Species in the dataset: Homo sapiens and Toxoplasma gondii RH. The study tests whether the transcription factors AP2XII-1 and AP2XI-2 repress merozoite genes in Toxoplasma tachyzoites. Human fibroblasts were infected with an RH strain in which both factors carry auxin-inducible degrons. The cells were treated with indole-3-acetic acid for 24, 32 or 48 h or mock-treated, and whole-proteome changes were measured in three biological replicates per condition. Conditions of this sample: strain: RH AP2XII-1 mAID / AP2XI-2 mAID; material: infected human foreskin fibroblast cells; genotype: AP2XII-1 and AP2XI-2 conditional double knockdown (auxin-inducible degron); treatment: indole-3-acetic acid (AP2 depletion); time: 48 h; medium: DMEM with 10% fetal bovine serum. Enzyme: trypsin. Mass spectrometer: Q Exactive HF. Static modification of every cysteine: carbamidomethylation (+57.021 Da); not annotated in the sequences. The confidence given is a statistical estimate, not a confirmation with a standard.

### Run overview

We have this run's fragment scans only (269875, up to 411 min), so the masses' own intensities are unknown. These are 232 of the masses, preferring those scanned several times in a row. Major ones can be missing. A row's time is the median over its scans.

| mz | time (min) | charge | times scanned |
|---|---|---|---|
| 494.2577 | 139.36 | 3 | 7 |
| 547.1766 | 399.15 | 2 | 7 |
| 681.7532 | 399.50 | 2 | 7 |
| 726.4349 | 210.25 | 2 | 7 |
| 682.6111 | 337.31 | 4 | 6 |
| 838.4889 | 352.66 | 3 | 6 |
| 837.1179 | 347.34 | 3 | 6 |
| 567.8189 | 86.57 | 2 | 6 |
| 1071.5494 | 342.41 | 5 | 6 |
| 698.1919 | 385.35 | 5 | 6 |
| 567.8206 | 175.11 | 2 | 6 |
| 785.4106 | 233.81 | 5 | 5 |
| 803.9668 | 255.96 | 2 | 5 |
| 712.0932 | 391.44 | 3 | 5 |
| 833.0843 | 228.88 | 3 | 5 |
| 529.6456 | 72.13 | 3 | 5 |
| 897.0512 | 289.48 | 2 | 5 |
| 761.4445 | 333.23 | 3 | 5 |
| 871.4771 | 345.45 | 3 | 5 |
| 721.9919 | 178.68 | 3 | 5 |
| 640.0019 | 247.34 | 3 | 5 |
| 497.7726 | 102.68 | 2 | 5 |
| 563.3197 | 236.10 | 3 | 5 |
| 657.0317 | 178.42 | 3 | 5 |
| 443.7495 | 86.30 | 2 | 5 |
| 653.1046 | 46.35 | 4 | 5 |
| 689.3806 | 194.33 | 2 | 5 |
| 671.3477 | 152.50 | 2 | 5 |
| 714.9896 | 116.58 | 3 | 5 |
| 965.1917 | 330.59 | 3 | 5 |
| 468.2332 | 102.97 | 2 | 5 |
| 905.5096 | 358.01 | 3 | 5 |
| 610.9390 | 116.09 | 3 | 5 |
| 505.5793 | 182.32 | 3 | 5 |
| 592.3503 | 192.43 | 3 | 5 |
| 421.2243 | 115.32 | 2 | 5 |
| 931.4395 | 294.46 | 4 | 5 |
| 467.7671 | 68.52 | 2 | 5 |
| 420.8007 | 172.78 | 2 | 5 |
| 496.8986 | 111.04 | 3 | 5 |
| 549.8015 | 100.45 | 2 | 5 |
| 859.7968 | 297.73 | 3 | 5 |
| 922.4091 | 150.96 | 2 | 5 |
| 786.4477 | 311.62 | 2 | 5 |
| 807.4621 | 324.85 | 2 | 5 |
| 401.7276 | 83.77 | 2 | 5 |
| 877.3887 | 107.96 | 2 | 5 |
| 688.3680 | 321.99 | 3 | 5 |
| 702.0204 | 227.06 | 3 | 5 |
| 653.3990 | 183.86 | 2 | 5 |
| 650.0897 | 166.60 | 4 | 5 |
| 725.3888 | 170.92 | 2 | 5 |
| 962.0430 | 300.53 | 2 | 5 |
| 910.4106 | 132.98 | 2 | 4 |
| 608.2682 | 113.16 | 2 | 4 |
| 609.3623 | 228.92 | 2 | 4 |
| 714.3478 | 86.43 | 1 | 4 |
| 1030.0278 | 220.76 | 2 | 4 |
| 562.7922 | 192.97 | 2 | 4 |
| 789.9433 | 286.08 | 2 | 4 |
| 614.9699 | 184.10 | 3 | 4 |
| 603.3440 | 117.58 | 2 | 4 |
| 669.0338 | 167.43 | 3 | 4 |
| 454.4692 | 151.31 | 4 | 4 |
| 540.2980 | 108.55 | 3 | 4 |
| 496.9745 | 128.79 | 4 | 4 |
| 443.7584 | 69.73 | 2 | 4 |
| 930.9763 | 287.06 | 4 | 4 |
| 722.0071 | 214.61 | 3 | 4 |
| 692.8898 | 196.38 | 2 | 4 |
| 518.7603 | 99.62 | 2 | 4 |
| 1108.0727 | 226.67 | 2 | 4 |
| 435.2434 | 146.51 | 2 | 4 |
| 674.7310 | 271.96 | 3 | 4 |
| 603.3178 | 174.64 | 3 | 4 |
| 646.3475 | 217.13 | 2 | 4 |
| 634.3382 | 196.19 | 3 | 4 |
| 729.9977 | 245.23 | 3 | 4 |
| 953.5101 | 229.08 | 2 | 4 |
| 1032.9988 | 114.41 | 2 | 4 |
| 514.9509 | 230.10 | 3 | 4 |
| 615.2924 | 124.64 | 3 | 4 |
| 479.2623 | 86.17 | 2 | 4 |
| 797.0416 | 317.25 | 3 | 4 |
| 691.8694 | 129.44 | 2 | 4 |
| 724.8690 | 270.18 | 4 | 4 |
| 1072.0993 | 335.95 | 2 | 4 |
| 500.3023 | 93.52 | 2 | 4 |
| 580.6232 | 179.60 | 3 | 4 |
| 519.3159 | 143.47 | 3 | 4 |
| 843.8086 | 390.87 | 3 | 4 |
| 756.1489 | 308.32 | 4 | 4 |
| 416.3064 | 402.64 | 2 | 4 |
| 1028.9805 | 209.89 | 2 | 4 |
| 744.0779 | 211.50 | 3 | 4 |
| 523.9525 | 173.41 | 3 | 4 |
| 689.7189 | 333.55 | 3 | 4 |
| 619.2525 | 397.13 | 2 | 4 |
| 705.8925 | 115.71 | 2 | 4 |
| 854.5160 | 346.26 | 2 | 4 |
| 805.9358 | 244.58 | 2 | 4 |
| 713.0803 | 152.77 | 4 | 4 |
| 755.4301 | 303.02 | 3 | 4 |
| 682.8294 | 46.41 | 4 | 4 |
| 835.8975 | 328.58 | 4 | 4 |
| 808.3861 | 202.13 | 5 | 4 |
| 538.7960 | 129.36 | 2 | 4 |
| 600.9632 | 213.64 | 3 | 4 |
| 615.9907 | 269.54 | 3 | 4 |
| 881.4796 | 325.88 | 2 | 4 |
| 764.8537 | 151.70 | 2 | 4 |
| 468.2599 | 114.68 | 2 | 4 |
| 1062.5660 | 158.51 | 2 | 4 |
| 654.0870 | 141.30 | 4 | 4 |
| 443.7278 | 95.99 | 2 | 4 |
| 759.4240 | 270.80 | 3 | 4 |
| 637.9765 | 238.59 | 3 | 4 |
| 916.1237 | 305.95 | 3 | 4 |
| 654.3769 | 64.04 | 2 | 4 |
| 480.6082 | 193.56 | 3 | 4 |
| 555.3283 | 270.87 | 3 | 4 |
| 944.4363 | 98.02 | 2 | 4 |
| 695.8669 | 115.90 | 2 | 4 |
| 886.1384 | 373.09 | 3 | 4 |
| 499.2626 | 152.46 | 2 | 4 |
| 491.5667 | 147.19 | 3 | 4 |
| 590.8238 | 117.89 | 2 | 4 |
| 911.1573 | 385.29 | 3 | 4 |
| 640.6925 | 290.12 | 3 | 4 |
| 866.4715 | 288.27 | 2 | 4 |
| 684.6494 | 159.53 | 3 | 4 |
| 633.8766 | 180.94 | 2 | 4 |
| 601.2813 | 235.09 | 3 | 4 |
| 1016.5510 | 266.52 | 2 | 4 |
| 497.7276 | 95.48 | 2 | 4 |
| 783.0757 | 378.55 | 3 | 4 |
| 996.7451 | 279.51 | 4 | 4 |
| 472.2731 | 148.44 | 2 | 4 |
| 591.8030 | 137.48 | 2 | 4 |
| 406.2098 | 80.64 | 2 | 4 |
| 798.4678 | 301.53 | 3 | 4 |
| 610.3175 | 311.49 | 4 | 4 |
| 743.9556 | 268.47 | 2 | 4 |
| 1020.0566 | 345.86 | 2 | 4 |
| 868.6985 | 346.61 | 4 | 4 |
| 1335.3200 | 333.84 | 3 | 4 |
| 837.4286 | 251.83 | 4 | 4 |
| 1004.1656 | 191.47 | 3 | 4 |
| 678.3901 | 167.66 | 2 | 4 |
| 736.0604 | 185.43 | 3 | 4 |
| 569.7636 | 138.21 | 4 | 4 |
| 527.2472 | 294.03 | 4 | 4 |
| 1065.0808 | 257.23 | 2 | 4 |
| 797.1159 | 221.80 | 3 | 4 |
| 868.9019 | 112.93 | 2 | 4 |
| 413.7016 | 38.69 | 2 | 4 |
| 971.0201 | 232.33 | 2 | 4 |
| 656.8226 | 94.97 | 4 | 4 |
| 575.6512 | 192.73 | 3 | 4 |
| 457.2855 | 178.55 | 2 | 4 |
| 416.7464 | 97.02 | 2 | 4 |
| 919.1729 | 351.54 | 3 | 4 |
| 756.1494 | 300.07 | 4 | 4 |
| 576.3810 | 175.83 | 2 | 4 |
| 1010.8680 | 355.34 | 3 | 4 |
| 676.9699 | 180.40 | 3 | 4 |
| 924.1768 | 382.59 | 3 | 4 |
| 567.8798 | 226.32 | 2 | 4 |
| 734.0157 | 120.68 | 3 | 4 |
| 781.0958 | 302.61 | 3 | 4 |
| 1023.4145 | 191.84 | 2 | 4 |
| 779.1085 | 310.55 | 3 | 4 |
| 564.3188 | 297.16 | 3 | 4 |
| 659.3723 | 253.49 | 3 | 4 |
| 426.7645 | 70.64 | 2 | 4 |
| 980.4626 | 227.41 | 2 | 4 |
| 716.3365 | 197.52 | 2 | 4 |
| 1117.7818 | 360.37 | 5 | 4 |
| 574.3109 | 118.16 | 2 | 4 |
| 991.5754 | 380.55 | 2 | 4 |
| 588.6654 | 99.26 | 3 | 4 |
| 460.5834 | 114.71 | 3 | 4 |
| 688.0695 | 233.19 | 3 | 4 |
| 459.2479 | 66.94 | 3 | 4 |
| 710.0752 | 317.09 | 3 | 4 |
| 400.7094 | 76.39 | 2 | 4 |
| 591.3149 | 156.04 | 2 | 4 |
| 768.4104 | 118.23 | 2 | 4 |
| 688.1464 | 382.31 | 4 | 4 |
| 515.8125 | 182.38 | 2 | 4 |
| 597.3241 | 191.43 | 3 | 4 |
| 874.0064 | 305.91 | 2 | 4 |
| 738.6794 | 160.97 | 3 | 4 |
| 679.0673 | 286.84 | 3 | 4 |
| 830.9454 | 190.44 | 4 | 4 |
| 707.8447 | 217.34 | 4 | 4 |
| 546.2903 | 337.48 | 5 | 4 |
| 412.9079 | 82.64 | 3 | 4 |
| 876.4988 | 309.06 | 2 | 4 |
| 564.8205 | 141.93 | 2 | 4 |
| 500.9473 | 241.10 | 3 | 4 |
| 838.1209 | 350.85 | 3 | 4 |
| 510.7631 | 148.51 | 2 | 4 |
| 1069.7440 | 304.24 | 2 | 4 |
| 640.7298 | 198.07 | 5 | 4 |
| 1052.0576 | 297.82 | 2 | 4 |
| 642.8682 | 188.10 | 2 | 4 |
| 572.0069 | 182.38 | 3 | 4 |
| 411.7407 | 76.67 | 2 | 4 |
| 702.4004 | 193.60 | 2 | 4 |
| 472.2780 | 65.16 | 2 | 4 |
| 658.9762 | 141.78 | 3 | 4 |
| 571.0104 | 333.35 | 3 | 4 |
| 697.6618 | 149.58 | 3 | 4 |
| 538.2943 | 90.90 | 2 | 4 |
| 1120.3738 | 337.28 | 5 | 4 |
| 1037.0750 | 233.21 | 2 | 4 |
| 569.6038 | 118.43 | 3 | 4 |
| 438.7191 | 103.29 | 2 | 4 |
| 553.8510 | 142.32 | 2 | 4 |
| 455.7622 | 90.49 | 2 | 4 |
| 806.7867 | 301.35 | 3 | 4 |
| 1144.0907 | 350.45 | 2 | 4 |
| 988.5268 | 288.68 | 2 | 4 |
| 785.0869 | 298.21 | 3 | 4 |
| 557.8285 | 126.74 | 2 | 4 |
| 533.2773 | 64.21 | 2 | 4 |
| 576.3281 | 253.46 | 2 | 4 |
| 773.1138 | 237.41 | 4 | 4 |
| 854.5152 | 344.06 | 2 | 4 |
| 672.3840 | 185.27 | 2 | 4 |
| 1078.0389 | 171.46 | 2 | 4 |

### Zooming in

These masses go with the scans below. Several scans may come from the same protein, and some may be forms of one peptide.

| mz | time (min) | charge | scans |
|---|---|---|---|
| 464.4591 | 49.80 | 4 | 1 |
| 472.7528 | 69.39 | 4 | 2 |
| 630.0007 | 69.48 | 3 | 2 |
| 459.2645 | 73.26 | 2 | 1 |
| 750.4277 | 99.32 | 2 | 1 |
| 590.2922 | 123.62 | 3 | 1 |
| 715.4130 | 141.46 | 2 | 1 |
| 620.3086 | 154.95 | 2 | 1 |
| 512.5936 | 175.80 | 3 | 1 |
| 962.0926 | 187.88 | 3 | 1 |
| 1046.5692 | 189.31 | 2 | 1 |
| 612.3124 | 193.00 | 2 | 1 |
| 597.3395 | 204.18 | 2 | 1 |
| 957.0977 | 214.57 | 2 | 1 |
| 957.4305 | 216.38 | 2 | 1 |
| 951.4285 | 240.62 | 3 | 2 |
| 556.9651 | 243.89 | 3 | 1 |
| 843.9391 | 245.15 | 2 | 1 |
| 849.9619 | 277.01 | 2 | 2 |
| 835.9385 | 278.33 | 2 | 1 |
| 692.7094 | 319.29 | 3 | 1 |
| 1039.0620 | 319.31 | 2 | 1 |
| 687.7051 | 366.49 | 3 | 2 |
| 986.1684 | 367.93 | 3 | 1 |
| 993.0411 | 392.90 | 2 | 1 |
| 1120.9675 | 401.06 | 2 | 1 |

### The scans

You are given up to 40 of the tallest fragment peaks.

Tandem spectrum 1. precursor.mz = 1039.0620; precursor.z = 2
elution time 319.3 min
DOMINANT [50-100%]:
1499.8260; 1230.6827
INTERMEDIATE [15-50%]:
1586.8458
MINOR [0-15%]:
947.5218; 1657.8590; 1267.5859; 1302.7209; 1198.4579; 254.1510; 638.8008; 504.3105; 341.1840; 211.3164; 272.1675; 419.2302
Best match: ASLFASPTAPSVLSAFLGSPR with an M+1 precursor
Probability: 90%
Other contenders: nothing close
Labelled peaks: y2 = 272.1675, y9 = 947.5218, y12 = 1230.6827, y15 = 1499.8260, y16 = 1586.8458, y17 = 1657.8590, b4 = 419.2302, b3-H2O = 254.1510

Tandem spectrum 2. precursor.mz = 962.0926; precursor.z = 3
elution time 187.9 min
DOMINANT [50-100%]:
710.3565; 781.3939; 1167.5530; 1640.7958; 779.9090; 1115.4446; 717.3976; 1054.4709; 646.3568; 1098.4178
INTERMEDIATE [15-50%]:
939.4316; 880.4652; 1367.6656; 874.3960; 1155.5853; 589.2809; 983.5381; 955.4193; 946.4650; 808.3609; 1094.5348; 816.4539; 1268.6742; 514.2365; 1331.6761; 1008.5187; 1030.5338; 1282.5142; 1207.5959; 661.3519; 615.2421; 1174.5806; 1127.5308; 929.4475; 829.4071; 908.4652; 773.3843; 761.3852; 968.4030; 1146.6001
Best match: QLM[+15.9949]HWNECPSWEDFQVAPVYGM[+15.9949]K
Probability: 90%
Other contenders: nothing close
Labelled peaks: y4 = 514.2365, y6 = 710.3565, y7 = 781.3939, y8 = 880.4652, y9 = 1008.5187, y10 = 1155.5853, b7 = 955.4193, b8 = 1115.4446, y6-CH4SO = 646.3568, y7-CH4SO = 717.3976, b6-H2O = 808.3609, b8-NH3 = 1098.4178, b10-NH3 = 1282.5142, PSWED internal = 615.2421

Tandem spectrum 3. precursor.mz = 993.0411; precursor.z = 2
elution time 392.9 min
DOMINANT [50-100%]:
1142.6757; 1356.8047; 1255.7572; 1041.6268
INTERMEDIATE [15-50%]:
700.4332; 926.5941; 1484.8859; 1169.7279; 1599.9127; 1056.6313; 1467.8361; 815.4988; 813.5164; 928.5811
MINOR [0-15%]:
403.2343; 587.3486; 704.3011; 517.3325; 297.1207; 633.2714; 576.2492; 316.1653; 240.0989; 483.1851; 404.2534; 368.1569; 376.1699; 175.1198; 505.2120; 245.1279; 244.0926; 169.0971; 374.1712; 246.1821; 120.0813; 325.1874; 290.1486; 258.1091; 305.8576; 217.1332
Best match: EQGADQTLTDLILAILDR
Probability: 90%
Other contenders: nothing close
Labelled peaks: y1 = 175.1198, y2 = 290.1486, y3 = 403.2343, y5 = 587.3486, y6 = 700.4332, y7 = 813.5164, y8 = 926.5941, y9 = 1041.6268, y10 = 1142.6757, y11 = 1255.7572, y12 = 1356.8047, y13 = 1484.8859, y14 = 1599.9127, b2 = 258.1091, y13-NH3 = 1467.8361, b2-H2O = 240.0989, b3-H2O = 297.1207, b4-H2O = 368.1569, b5-H2O = 483.1851, DQ internal = 244.0926
Another precursor seems to contribute: APFMEQLLQLAQVLGTVK, 2+, precursor 993.56. Ions: b2 = 169.0971, y2 = 246.1821, b3 = 316.1653, y5 = 517.3325, b5 = 576.2492, b6 = 704.3011, y8 = 815.4988, y9 = 928.5811, y10 = 1056.6313, y11 = 1169.7279

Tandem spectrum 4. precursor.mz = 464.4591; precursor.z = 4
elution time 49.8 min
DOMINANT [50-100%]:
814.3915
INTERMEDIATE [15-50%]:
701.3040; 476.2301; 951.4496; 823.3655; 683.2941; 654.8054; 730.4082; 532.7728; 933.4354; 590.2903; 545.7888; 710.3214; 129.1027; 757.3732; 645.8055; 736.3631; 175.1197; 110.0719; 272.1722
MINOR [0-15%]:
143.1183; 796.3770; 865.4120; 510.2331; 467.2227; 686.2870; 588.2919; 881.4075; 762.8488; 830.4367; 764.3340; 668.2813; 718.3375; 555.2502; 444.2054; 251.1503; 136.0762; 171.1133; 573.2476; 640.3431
Best match: AVCSEEDIHLQECHK
Probability: 99%
Other contenders: nothing close
Labelled peaks: y3 = 444.2054, y4 = 573.2476, y5 = 701.3040, y6 = 814.3915, y7 = 951.4496, y7²⁺ = 476.2301, y8²⁺ = 532.7728, y9²⁺ = 590.2903, y10²⁺ = 654.8054, y12²⁺ = 762.8488, b2 = 171.1133, y1-H2O = 129.1027, y5-H2O = 683.2941, y6-H2O = 796.3770, y7-H2O = 933.4354, y7-H2O²⁺ = 467.2227, y10-H2O²⁺ = 645.8055, y11-H2O²⁺ = 710.3214, a2 = 143.1183, IH internal = 251.1503, immonium H = 110.0719

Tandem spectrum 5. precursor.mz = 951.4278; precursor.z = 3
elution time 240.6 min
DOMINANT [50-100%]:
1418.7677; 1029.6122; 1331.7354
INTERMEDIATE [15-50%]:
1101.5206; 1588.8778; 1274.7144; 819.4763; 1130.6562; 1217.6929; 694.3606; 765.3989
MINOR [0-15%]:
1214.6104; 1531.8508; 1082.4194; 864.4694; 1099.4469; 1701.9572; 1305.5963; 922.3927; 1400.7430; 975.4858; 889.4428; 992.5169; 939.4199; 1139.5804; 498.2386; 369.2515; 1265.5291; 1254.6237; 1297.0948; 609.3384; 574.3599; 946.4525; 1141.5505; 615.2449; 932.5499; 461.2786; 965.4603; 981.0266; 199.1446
Best match: QLMHWNECPSWEDFQVAPVYGMK
Probability: 90%
Other contenders: nothing close
Labelled peaks: y4 = 498.2386, y6 = 694.3606, y7 = 765.3989, y8 = 864.4694, y9 = 992.5169, y10 = 1139.5804, y11 = 1254.6237, b7 = 939.4199, b8 = 1099.4469, y9-NH3 = 975.4858, b7-NH3 = 922.3927, b8-NH3 = 1082.4194, b10-H2O = 1265.5291
Another precursor seems to contribute: VVIGLSGGSTPLPIYSALR, 2+, precursor 950.55. Ions: b2 = 199.1446, b4 = 369.2515, y5 = 609.3384, y7 = 819.4763, y9 = 1029.6122, y10 = 1130.6562, y11 = 1217.6929, y12 = 1274.7144, y13 = 1331.7354, y14 = 1418.7677, y15 = 1531.8508, y16 = 1588.8778, y17 = 1701.9572

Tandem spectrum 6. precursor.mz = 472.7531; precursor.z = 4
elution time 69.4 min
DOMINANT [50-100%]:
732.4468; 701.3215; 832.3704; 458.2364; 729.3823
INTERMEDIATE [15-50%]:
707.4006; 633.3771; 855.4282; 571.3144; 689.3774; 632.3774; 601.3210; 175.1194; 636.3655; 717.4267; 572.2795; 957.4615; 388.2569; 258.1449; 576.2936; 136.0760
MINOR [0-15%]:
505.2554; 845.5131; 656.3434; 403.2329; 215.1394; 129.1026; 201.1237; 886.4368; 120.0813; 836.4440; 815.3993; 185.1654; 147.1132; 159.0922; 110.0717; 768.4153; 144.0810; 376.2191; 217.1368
Best match: IGHHGVQWQGADTLIQK
Probability: 90%
Other contenders: nothing close
Labelled peaks: y1 = 147.1132, y3 = 388.2569, y6 = 717.4267, b6 = 601.3210, b7 = 729.3823, b8²⁺ = 458.2364, y1-H2O = 129.1026, y2-NH3 = 258.1449, y10-H2O²⁺ = 571.3144, immonium H = 110.0717, immonium W = 159.0922

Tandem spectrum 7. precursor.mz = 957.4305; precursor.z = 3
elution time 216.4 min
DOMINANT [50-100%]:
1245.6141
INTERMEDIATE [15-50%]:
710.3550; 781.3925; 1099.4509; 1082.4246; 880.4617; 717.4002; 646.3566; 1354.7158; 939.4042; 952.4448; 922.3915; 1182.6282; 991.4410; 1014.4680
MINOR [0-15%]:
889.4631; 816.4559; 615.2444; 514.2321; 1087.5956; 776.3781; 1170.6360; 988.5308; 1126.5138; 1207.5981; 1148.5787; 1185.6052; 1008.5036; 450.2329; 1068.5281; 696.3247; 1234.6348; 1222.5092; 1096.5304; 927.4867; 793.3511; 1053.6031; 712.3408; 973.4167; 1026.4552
Best match: QLMHWNECPSWEDFQVAPVYGM[+15.9949]K with an M+2 precursor
Probability: 90%
Other contenders: nothing close
Labelled peaks: y4 = 514.2321, y6 = 710.3550, y7 = 781.3925, y8 = 880.4617, y9 = 1008.5036, b5 = 696.3247, b7 = 939.4042, b8 = 1099.4509, y4-CH4SO = 450.2329, y6-CH4SO = 646.3566, y8-CH4SO = 816.4559, b6-NH3 = 793.3511, b7-NH3 = 922.3915, b8-NH3 = 1082.4246, PSWED internal = 615.2444

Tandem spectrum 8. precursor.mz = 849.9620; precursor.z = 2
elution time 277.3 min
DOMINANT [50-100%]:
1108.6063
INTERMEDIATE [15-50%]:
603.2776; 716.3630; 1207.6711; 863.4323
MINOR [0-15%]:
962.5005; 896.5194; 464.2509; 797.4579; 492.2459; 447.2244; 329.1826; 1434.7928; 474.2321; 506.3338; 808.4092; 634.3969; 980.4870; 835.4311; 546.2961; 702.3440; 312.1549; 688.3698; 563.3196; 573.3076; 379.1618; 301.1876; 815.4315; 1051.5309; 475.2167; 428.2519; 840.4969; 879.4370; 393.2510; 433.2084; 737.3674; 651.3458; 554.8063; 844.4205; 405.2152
Best match: YTGGLVPDVYQIFVK
Probability: 99%
Other contenders: nothing close
Labelled peaks: y3 = 393.2510, y4 = 506.3338, y5 = 634.3969, y6 = 797.4579, y7 = 896.5194, y9 = 1108.6063, y9²⁺ = 554.8063, y10 = 1207.6711, y13 = 1434.7928, b4 = 379.1618, b5 = 492.2459, b7 = 688.3698, y9-NH3²⁺ = 546.2961, b5-H2O = 474.2321, b6-H2O = 573.3076, a5 = 464.2509, VPD internal = 312.1549, TGGL internal = 329.1826, YQI internal = 405.2152, PDVY internal = 475.2167, PDVYQ internal = 603.2776, PDVYQI internal = 716.3630

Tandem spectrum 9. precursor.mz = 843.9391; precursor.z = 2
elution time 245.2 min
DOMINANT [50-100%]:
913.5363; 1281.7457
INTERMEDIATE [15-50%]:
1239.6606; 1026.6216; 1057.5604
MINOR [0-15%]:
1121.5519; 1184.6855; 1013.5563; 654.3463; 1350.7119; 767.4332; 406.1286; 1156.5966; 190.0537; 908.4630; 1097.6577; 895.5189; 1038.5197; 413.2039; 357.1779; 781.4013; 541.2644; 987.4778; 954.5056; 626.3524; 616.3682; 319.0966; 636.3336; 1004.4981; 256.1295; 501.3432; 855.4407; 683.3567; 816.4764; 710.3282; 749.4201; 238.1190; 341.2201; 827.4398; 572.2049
Best match: [+42.0106]-M[+15.9949]ESPSALPSLDQLLK
Probability: 99%
Other contenders: nothing close
Labelled peaks: y4 = 501.3432, y5 = 616.3682, y7 = 816.4764, y8 = 913.5363, y9 = 1026.6216, y10 = 1097.6577, y11 = 1184.6855, y12 = 1281.7457, y14²⁺ = 749.4201, b1 = 190.0537, b2 = 319.0966, b3 = 406.1286, y8-H2O = 895.5189, b5-H2O = 572.2049, PSA-H2O internal = 238.1190, PSA internal = 256.1295, LDQ internal = 357.1779, PSLD internal = 413.2039, PSLDQ internal = 541.2644, PSLDQL internal = 654.3463

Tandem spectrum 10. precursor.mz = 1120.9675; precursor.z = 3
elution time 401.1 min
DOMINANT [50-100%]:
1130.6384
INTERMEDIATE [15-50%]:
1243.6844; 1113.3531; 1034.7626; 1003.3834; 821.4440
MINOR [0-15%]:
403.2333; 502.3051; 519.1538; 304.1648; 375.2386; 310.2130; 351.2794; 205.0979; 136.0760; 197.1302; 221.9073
Best match: VFGVVPLTAVDWVYVVVWSLPVIFIDEGLK with an M+1 precursor
Probability: 60%
Other contenders: anything else [40%]
Labelled peaks: y7 = 821.4440, y10 = 1130.6384, b3 = 304.1648, b4 = 403.2333, b5 = 502.3051, a4 = 375.2386, VP internal = 197.1302, FG internal = 205.0979, VPL internal = 310.2130, immonium Y = 136.0760

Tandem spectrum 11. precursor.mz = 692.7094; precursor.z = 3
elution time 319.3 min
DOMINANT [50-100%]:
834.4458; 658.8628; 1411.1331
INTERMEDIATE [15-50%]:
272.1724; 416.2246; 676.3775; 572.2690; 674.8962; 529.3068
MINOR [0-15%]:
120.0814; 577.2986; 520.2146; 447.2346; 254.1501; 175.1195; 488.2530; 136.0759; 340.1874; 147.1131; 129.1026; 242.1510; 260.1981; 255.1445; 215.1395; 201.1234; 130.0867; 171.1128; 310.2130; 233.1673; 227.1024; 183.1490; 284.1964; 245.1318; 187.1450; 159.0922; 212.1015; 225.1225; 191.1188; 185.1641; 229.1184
Best match: ASLFASPTAPSVLSAFLGSPR
Probability: 90%
Other contenders: nothing close
Labelled peaks: y1 = 175.1195, y2 = 272.1724, y4 = 416.2246, y5 = 529.3068, y6 = 676.3775, y8 = 834.4458, b6 = 577.2986, y2-NH3 = 255.1445, b3-H2O = 254.1501, LG internal = 171.1128, SL internal = 201.1234, immonium F = 120.0814

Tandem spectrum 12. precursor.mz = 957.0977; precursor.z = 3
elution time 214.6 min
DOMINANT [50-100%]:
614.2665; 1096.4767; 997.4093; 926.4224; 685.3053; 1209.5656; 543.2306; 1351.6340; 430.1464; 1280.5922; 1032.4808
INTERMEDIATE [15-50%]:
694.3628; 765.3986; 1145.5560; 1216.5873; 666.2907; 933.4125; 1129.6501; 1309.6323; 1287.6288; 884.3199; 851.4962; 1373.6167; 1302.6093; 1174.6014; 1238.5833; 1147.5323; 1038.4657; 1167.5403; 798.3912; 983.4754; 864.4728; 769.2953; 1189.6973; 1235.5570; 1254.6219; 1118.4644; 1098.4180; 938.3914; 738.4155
Best match: QLM[+15.9949]HWNECPSWEDFQVAPVYGMK with an M+1 precursor
Probability: 50%
Other contenders: anything else [50%]
Labelled peaks: y6 = 694.3628, y7 = 765.3986, y8 = 864.4728, y11 = 1254.6219, b7-NH3 = 938.3914, b8-NH3 = 1098.4180

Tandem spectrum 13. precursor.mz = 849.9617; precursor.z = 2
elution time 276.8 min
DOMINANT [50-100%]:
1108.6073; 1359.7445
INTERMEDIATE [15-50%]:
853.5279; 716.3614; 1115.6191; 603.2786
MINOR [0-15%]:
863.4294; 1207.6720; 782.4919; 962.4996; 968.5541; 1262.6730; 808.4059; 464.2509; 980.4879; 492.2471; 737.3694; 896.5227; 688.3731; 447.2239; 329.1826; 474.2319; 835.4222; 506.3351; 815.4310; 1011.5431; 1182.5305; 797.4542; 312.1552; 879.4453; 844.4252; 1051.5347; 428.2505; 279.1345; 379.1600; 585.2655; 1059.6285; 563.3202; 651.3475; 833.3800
Same precursor as scan 8. The peaks in common include that scan's b4, b5, b7, y4, y6, y7, y9 and y10.
Best match: YTGGLVPDVYQIFVK
Probability: 99%
Other contenders: nothing close
Labelled peaks: y4 = 506.3351, y6 = 797.4542, y7 = 896.5227, y8 = 1011.5431, y9 = 1108.6073, y10 = 1207.6720, b4 = 379.1600, b5 = 492.2471, b7 = 688.3731, y12-H2O = 1359.7445, b5-H2O = 474.2319, a5 = 464.2509, VPD internal = 312.1552, TGGL internal = 329.1826, PDVYQ internal = 603.2786, PDVYQI internal = 716.3614
Another precursor seems to contribute: LCYVALDFEQEMATAASSSSLEK, 3+, precursor 850.73. Ions: y7 = 737.3694, y8 = 808.4059, y9 = 879.4453, y10 = 980.4879

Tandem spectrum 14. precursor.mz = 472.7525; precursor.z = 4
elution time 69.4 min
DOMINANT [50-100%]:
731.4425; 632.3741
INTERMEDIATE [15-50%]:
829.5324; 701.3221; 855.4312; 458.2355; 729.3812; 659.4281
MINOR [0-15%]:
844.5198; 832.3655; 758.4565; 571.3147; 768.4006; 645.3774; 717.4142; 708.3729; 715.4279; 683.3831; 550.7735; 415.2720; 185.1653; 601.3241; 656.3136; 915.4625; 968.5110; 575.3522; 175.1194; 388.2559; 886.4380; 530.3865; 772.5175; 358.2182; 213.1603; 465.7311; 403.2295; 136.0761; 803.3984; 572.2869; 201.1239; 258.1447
Same precursor as scan 6 and at about the same time. The peaks in common include that scan's b6, b7, b8²⁺, y3 and y6.
Best match: IGHHGVQWQGADTLIQK
Probability: 90%
Other contenders: nothing close
Labelled peaks: y3 = 388.2559, y6 = 717.4142, b6 = 601.3241, b7 = 729.3812, b8 = 915.4625, b8²⁺ = 458.2355, b10²⁺ = 550.7735, y2-NH3 = 258.1447

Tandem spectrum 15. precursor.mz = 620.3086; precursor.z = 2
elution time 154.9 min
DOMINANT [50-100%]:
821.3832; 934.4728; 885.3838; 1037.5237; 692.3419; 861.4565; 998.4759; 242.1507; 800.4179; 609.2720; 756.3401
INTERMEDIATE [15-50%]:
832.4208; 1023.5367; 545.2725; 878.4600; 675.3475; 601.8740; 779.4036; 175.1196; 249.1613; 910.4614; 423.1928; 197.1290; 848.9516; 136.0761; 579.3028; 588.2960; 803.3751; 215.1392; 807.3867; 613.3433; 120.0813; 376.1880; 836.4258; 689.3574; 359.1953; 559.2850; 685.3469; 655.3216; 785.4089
Best match: QLIEFWM[+15.9949]EK
Probability: 99%
Other contenders: nothing close
Labelled peaks: y3 = 423.1928, y4 = 609.2720, y5 = 756.3401, y6 = 885.3838, y7 = 998.4759, b2 = 242.1507, y3-CH4SO = 359.1953, y4-CH4SO = 545.2725, y5-CH4SO = 692.3419, y6-CH4SO = 821.3832, y7-CH4SO = 934.4728, immonium F = 120.0813

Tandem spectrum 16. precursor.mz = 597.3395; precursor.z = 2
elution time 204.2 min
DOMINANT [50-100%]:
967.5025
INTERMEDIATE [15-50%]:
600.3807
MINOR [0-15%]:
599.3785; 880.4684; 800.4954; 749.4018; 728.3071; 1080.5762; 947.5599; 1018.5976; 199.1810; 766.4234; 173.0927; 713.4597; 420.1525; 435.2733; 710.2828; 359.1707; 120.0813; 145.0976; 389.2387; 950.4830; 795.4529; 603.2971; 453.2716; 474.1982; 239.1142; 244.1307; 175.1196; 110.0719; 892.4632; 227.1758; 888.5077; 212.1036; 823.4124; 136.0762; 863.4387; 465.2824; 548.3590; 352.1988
Best match: LISNW[+31.9898]IFLR
Probability: 90%
Other contenders: nothing close
Labelled peaks: y1 = 175.1196, y3 = 435.2733, y4 = 548.3590, y5 = 766.4234, y6 = 880.4684, y7 = 967.5025, y8 = 1080.5762, b2 = 227.1758, y5-NH3 = 749.4018, y6-NH3 = 863.4387, y7-NH3 = 950.4830, a2 = 199.1810, SNW[+31.9898] internal = 420.1525, immonium F = 120.0813

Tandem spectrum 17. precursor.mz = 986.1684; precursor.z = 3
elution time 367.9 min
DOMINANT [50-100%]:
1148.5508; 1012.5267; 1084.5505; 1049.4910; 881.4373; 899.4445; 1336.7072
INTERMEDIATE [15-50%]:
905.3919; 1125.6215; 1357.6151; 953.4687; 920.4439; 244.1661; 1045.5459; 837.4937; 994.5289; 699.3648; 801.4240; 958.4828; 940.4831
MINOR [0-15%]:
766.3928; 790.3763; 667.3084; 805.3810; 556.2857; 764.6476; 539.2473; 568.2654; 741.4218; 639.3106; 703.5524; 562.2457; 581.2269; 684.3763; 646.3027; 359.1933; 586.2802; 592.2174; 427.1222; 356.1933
Best match: EAQKELEALIQNLDNVVEDSM[+15.9949]LVDPK
Probability: 90%
Other contenders: nothing close
Labelled peaks: y2 = 244.1661, y3 = 359.1933, y8 = 920.4439, y9 = 1049.4910, y10 = 1148.5508, b5 = 586.2802, b6 = 699.3648, b8 = 899.4445, b9 = 1012.5267, b10 = 1125.6215, y10-CH4SO = 1084.5505, b5-H2O = 568.2654, b8-H2O = 881.4373, b9-H2O = 994.5289, IQN internal = 356.1933

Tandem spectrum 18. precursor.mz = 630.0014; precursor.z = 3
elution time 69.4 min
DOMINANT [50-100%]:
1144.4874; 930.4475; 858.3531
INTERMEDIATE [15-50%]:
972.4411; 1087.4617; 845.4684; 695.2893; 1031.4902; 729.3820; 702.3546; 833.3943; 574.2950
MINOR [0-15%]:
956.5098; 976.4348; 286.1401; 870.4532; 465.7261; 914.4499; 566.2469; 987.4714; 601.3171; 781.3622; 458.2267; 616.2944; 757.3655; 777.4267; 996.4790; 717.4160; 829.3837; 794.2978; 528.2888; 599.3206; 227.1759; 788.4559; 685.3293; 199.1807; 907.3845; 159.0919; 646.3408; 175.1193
The same neutral mass as scan 6, at another charge and at about the same time. Shared peaks include scan 6's b6, b7, b8²⁺ and y6.
Best match: IGHHGVQWQGADTLIQK
Probability: 90%
Other contenders: nothing close
Labelled peaks: y6 = 717.4160, y7 = 788.4559, y8 = 845.4684, b6 = 601.3171, b7 = 729.3820, b8²⁺ = 458.2267, y9-NH3 = 956.5098, b13-H2O²⁺ = 685.3293, immonium W = 159.0919

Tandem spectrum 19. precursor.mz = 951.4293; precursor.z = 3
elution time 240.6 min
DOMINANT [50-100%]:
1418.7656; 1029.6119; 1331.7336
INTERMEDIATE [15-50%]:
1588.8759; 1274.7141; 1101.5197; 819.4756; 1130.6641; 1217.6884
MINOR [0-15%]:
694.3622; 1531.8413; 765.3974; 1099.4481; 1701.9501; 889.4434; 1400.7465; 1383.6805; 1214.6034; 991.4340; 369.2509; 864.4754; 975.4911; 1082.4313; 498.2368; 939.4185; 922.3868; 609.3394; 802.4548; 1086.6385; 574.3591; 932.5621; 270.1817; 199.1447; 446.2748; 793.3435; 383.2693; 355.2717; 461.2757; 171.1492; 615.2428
Same precursor as scan 5 and at about the same time. The peaks in common include scan 5's b7, b8, y4, y6, y7 and y8.
Best match: QLMHWNECPSWEDFQVAPVYGMK
Probability: 90%
Other contenders: nothing close
Labelled peaks: y4 = 498.2368, y6 = 694.3622, y7 = 765.3974, y8 = 864.4754, y12 = 1383.6805, b7 = 939.4185, b8 = 1099.4481, y9-NH3 = 975.4911, b6-NH3 = 793.3435, b7-NH3 = 922.3868, b8-NH3 = 1082.4313
Another precursor seems to contribute: VVIGLSGGSTPLPIYSALR, 2+, precursor 950.55. Ions: b2 = 199.1447, b4 = 369.2509, y4 = 446.2748, y5 = 609.3394, y7 = 819.4756, y8 = 932.5621, y9 = 1029.6119, y10 = 1130.6641, y11 = 1217.6884, y12 = 1274.7141, y13 = 1331.7336, y14 = 1418.7656, y16 = 1588.8759, y17 = 1701.9501

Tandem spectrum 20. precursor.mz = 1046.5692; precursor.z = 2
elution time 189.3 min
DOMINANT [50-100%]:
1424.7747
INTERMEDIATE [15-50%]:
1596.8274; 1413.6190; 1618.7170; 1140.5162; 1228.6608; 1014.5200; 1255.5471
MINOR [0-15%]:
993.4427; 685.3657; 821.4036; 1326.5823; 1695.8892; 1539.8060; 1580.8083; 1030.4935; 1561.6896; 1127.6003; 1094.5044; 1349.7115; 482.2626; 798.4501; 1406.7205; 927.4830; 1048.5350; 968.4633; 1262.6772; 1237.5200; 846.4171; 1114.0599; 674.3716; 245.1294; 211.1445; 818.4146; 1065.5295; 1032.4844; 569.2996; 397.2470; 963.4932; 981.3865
Best match: VSPIVGDPVTLSELPEGAVGR
Probability: 99%
Other contenders: nothing close
Labelled peaks: y7 = 685.3657, y8 = 798.4501, y9 = 927.4830, y10 = 1014.5200, y11 = 1127.6003, y12 = 1228.6608, y14 = 1424.7747, y15 = 1539.8060, y16 = 1596.8274, y17 = 1695.8892, b4 = 397.2470, PI internal = 211.1445, PIVGD internal = 482.2626
Another precursor seems to contribute: MLVEGFSADFGDTSEELSR, 2+, precursor 1045.47. Ions: y7 = 821.4036, y10 = 1140.5162, y11 = 1255.5471, y12 = 1326.5823, y13 = 1413.6190

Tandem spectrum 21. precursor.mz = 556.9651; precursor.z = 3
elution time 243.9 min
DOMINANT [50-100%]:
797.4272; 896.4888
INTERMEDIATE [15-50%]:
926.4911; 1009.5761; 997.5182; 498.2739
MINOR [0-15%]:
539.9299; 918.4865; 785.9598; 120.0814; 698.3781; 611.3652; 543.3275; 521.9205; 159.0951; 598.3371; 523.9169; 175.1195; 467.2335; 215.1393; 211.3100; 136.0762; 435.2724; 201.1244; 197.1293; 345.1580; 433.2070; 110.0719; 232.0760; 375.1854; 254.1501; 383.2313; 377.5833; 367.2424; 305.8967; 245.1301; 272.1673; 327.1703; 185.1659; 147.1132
Best match: EISVACLVGELSVHR
Probability: 90%
Other contenders: nothing close
Labelled peaks: y1 = 175.1195, y4 = 498.2739, y5 = 611.3652, y7 = 797.4272, y8 = 896.4888, y9 = 1009.5761, a2 = 215.1393, IS internal = 201.1244, AC internal = 232.0760, ACL internal = 345.1580, immonium H = 110.0719

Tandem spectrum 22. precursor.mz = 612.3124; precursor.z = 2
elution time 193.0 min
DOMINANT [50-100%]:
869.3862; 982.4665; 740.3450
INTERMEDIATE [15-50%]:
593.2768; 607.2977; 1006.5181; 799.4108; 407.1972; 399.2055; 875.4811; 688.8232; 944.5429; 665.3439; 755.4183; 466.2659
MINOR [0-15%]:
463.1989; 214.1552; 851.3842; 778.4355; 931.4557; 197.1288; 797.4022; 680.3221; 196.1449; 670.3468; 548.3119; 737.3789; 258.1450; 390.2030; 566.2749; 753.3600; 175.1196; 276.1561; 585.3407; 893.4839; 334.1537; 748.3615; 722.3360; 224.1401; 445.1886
Compared with scan 15, this peptide measures about 15.99 Da lighter. Moved by the same mass: scan 15's y3 to 407.1972, y4 to 593.2768, y5 to 740.3450, y6 to 869.3862, y7 to 982.4665.
Best match: QLIEFWMEK
Probability: 99%
Other contenders: nothing close
Labelled peaks: y2 = 276.1561, y3 = 407.1972, y4 = 593.2768, y5 = 740.3450, y6 = 869.3862, y7 = 982.4665, y2-H2O = 258.1450, y5-H2O = 722.3360, y6-H2O = 851.3842, b2-H2O = 224.1401, b4-H2O = 466.2659, b6-H2O = 799.4108, a2 = 214.1552, FW internal = 334.1537, IEF internal = 390.2030, EFW-H2O internal = 445.1886, EFW internal = 463.1989

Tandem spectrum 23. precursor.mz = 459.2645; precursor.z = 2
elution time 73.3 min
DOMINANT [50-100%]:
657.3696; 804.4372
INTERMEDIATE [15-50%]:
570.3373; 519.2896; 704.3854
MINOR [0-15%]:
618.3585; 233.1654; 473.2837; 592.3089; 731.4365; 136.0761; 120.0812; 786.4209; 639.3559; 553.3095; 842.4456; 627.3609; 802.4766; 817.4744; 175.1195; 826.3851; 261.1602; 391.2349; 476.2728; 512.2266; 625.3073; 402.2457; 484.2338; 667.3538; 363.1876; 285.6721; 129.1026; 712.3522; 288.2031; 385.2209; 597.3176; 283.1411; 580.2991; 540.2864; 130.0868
Best match: IFSPANLR
Probability: 99%
Other contenders: nothing close
Labelled peaks: y1 = 175.1195, y2 = 288.2031, y3 = 402.2457, y4 = 473.2837, y5 = 570.3373, y5²⁺ = 285.6721, y6 = 657.3696, y7 = 804.4372, b2 = 261.1602, y3-NH3 = 385.2209, y5-NH3 = 553.3095, y6-H2O = 639.3559, y7-H2O = 786.4209, a2 = 233.1654, PAN internal = 283.1411, immonium F = 120.0812

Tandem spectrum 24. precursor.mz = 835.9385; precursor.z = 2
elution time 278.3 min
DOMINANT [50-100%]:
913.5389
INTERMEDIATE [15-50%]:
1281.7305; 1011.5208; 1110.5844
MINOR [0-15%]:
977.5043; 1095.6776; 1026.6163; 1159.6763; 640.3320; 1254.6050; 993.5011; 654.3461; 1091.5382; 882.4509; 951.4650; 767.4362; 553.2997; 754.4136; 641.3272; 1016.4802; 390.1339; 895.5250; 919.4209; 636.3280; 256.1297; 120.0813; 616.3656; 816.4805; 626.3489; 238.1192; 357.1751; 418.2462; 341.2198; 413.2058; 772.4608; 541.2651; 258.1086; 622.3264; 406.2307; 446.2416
Against scan 9, this peptide measures about 16.00 Da lighter. The peaks in common include scan 9's y5, y7, y8, y9 and y12. Shifted by that mass: scan 9's b3 to 390.1339.
Best match: [+42.0106]-MESPSALPSLDQLLK
Probability: 90%
Other contenders: nothing close
Labelled peaks: y5 = 616.3656, y7 = 816.4805, y8 = 913.5389, y9 = 1026.6163, y12 = 1281.7305, b3 = 390.1339, y8-H2O = 895.5250, PSA-H2O internal = 238.1192, PSA internal = 256.1297, LDQ internal = 357.1751, PSLDQL internal = 654.3461
Another precursor seems to contribute: LGFAGLVQEISFGTTK, 2+, precursor 834.46. Ions: y4 = 406.2307, b5 = 446.2416, y5 = 553.2997, y6 = 640.3320, y8 = 882.4509

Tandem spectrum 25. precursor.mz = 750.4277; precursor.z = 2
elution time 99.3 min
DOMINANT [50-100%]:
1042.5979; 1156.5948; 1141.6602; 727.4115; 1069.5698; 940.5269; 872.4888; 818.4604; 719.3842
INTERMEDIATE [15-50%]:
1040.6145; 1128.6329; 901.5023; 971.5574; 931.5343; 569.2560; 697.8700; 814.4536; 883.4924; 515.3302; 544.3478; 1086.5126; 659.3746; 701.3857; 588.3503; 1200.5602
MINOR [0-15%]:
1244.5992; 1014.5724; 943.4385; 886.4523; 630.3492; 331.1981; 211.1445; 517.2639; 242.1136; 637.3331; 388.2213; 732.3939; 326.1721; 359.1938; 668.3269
Best match: TTGVVAVNVDAGGIVK
Probability: 90%
Other contenders: nothing close
Labelled peaks: y6 = 544.3478, y7 = 659.3746, y9 = 872.4888, y10 = 971.5574, y11 = 1042.5979, y12 = 1141.6602, b4 = 359.1938, b3-H2O = 242.1136, a4 = 331.1981

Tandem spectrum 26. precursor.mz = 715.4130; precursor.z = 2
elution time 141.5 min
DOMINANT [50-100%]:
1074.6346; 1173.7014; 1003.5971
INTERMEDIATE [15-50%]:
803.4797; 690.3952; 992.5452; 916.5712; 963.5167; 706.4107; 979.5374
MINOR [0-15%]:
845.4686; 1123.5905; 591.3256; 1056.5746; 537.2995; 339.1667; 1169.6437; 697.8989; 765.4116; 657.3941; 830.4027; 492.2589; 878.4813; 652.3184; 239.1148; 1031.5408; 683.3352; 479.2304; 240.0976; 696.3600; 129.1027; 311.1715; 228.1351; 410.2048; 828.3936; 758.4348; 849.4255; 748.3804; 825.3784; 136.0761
Best match: QQVASLIVVYGPR
Probability: 99%
Other contenders: nothing close
Labelled peaks: y4 = 492.2589, y5 = 591.3256, y6 = 690.3952, y7 = 803.4797, y8 = 916.5712, y9 = 1003.5971, y10 = 1074.6346, y11 = 1173.7014, b2-H2O = 239.1148, b2-NH3 = 240.0976, b3-NH3 = 339.1667, b4-NH3 = 410.2048, p-H2O²⁺ = 706.4107, QV internal = 228.1351, immonium Y = 136.0761

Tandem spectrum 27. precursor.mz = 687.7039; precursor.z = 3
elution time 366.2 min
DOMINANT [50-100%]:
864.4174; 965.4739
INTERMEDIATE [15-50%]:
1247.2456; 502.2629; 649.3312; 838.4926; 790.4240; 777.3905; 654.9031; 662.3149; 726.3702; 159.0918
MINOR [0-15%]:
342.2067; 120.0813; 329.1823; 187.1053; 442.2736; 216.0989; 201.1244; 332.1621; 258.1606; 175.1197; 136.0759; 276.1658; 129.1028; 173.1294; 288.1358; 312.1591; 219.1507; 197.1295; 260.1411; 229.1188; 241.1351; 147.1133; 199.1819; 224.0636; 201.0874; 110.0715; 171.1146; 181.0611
Best match: SQLLDLVVDLTSQFPETR
Probability: 99%
Other contenders: nothing close
Labelled peaks: y1 = 175.1197, y2 = 276.1658, y4 = 502.2629, y5 = 649.3312, y6 = 777.3905, y7 = 864.4174, y8 = 965.4739, b2 = 216.0989, b3 = 329.1823, b4 = 442.2736, y2-H2O = 258.1606, b3-NH3 = 312.1591, LD-CO internal = 201.1244, LD internal = 229.1188, immonium F = 120.0813

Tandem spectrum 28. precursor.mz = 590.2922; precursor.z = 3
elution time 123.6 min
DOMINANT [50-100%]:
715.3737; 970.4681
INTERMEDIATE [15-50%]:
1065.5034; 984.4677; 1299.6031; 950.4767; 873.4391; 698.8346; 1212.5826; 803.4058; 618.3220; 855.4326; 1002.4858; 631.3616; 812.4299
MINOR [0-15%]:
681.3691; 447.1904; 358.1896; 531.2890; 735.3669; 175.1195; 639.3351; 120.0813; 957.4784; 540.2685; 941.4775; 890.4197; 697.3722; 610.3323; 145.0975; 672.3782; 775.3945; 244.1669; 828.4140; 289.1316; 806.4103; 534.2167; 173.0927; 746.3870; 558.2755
Best match: TALSPSFDFGDVCKPK
Probability: 99%
Other contenders: nothing close
Labelled peaks: y2 = 244.1669, y5 = 631.3616, y6 = 746.3870, y7 = 803.4058, y8 = 950.4767, y9 = 1065.5034, y10 = 1212.5826, y11 = 1299.6031, y12²⁺ = 698.8346, b2 = 173.0927, a2 = 145.0975, PSFD internal = 447.1904, immonium F = 120.0813

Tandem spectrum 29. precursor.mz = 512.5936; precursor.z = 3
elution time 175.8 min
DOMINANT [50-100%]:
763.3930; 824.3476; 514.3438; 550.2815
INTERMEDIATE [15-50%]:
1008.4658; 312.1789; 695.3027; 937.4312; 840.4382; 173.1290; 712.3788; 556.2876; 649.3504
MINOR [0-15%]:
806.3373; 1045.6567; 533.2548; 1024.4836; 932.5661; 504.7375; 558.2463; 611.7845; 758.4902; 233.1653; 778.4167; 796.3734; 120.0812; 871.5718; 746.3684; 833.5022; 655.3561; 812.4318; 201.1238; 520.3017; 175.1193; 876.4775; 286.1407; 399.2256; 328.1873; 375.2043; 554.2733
Best match: SLLDVAIEHMDHR
Probability: 99%
Other contenders: nothing close
Labelled peaks: y1 = 175.1193, y2 = 312.1789, y4 = 558.2463, y5 = 695.3027, y6 = 824.3476, y7 = 937.4312, y8 = 1008.4658, y8²⁺ = 504.7375, y9²⁺ = 554.2733, y10²⁺ = 611.7845, b2 = 201.1238, y6-H2O = 806.3373, a2 = 173.1290, DVA internal = 286.1407, LDV internal = 328.1873, LDVA internal = 399.2256
Another precursor seems to contribute: SPSELFAQHIVTIVHHVK, 4+, precursor 511.29. Ions: y4 = 520.3017, y7 = 833.5022, y8 = 932.5661, y9 = 1045.6567

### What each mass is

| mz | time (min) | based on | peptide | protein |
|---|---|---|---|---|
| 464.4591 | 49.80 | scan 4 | AVCSEEDIHLQECHK | Sedoheptulose-1,7 bisphosphatase, putative (B9PW60) |
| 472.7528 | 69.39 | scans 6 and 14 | IGHHGVQWQGADTLIQK | Sedoheptulose-1,7 bisphosphatase, putative (B9PW60) |
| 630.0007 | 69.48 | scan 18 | IGHHGVQWQGADTLIQK | Sedoheptulose-1,7 bisphosphatase, putative (B9PW60) |
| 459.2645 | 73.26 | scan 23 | IFSPANLR | Sedoheptulose-1,7 bisphosphatase, putative (B9PW60) |
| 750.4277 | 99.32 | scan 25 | TTGVVAVNVDAGGIVK | Sedoheptulose-1,7 bisphosphatase, putative (B9PW60) |
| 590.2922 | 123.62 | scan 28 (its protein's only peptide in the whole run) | TALSPSFDFGDVCKPK | EGF family domain-containing protein (A0A7J6K8U6) (rests on one peptide) |
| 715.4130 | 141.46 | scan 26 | QQVASLIVVYGPR | Sedoheptulose-1,7 bisphosphatase, putative (B9PW60) |
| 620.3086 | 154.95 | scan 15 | QLIEFWM[+15.9949]EK | Sedoheptulose-1,7 bisphosphatase, putative (B9PW60) |
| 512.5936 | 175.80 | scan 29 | SLLDVAIEHMDHR | Sedoheptulose-1,7 bisphosphatase, putative (B9PW60) |
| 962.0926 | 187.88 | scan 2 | QLM[+15.9949]HWNECPSWEDFQVAPVYGM[+15.9949]K | P-type Ca(2+) transporter (B6KJD0) |
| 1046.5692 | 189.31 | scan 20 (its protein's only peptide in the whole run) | VSPIVGDPVTLSELPEGAVGR | RNA polymerase III RPC4 (B9QLR5) (rests on one peptide) |
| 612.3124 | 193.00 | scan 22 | QLIEFWMEK | Sedoheptulose-1,7 bisphosphatase, putative (B9PW60) |
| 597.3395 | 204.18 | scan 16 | LISNW[+31.9898]IFLR | P-type Ca(2+) transporter (B6KJD0) |
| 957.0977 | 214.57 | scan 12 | QLM[+15.9949]HWNECPSWEDFQVAPVYGMK with an M+1 precursor (uncertain) | P-type Ca(2+) transporter (B6KJD0), if the peptide is right |
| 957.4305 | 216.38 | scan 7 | QLMHWNECPSWEDFQVAPVYGM[+15.9949]K with an M+2 precursor | P-type Ca(2+) transporter (B6KJD0) |
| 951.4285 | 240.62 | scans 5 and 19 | QLMHWNECPSWEDFQVAPVYGMK | P-type Ca(2+) transporter (B6KJD0) |
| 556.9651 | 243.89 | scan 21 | EISVACLVGELSVHR | ATP-dependent RNA helicase (V5B176) |
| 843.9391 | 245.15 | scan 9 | [+42.0106]-M[+15.9949]ESPSALPSLDQLLK | Sedoheptulose-1,7 bisphosphatase, putative (B9PW60) |
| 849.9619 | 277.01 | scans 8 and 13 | YTGGLVPDVYQIFVK | Sedoheptulose-1,7 bisphosphatase, putative (B9PW60) |
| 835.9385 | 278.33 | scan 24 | [+42.0106]-MESPSALPSLDQLLK | Sedoheptulose-1,7 bisphosphatase, putative (B9PW60) |
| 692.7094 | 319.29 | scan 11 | ASLFASPTAPSVLSAFLGSPR | ATP-dependent RNA helicase (V5B176) |
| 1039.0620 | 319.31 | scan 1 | ASLFASPTAPSVLSAFLGSPR with an M+1 precursor | ATP-dependent RNA helicase (V5B176) |
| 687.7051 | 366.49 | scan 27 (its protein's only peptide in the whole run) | SQLLDLVVDLTSQFPETR | Uncharacterized protein (A0A125YIF2) (rests on one peptide) |
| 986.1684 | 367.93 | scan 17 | EAQKELEALIQNLDNVVEDSM[+15.9949]LVDPK | HDLBP |
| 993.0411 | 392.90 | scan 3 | EQGADQTLTDLILAILDR | Sedoheptulose-1,7 bisphosphatase, putative (B9PW60) |
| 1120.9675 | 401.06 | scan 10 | VFGVVPLTAVDWVYVVVWSLPVIFIDEGLK with an M+1 precursor (uncertain) | P-type Ca(2+) transporter (B6KJD0), if the peptide is right |

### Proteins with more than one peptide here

- Scans 1, 11 and 21: 2 peptides of ATP-dependent RNA helicase (BN1205_009280, V5B176, Toxoplasma gondii). These scans cover residues 474-488 and 505-525 of its 1084 residues.
- Scans 2, 5, 7, 16 and 19: 2 peptides of P-type Ca(2+) transporter (BN1205_025160, B6KJD0, Toxoplasma gondii). These scans cover residues 894-902 and 940-962 of its 1093 residues. Scans 10 and 12 may belong here too.
- Scans 3, 4, 6, 8, 9, 13, 14, 15, 18, 22, 23, 24, 25, 26 and 29: 10 peptides of Sedoheptulose-1,7 bisphosphatase, putative (BN1205_061570, B9PW60, Toxoplasma gondii). These scans cover residues 1-33, 84-98, 130-146, 150-178, 207-214, 224-232, 238-252 and 295-307 of its 330 residues.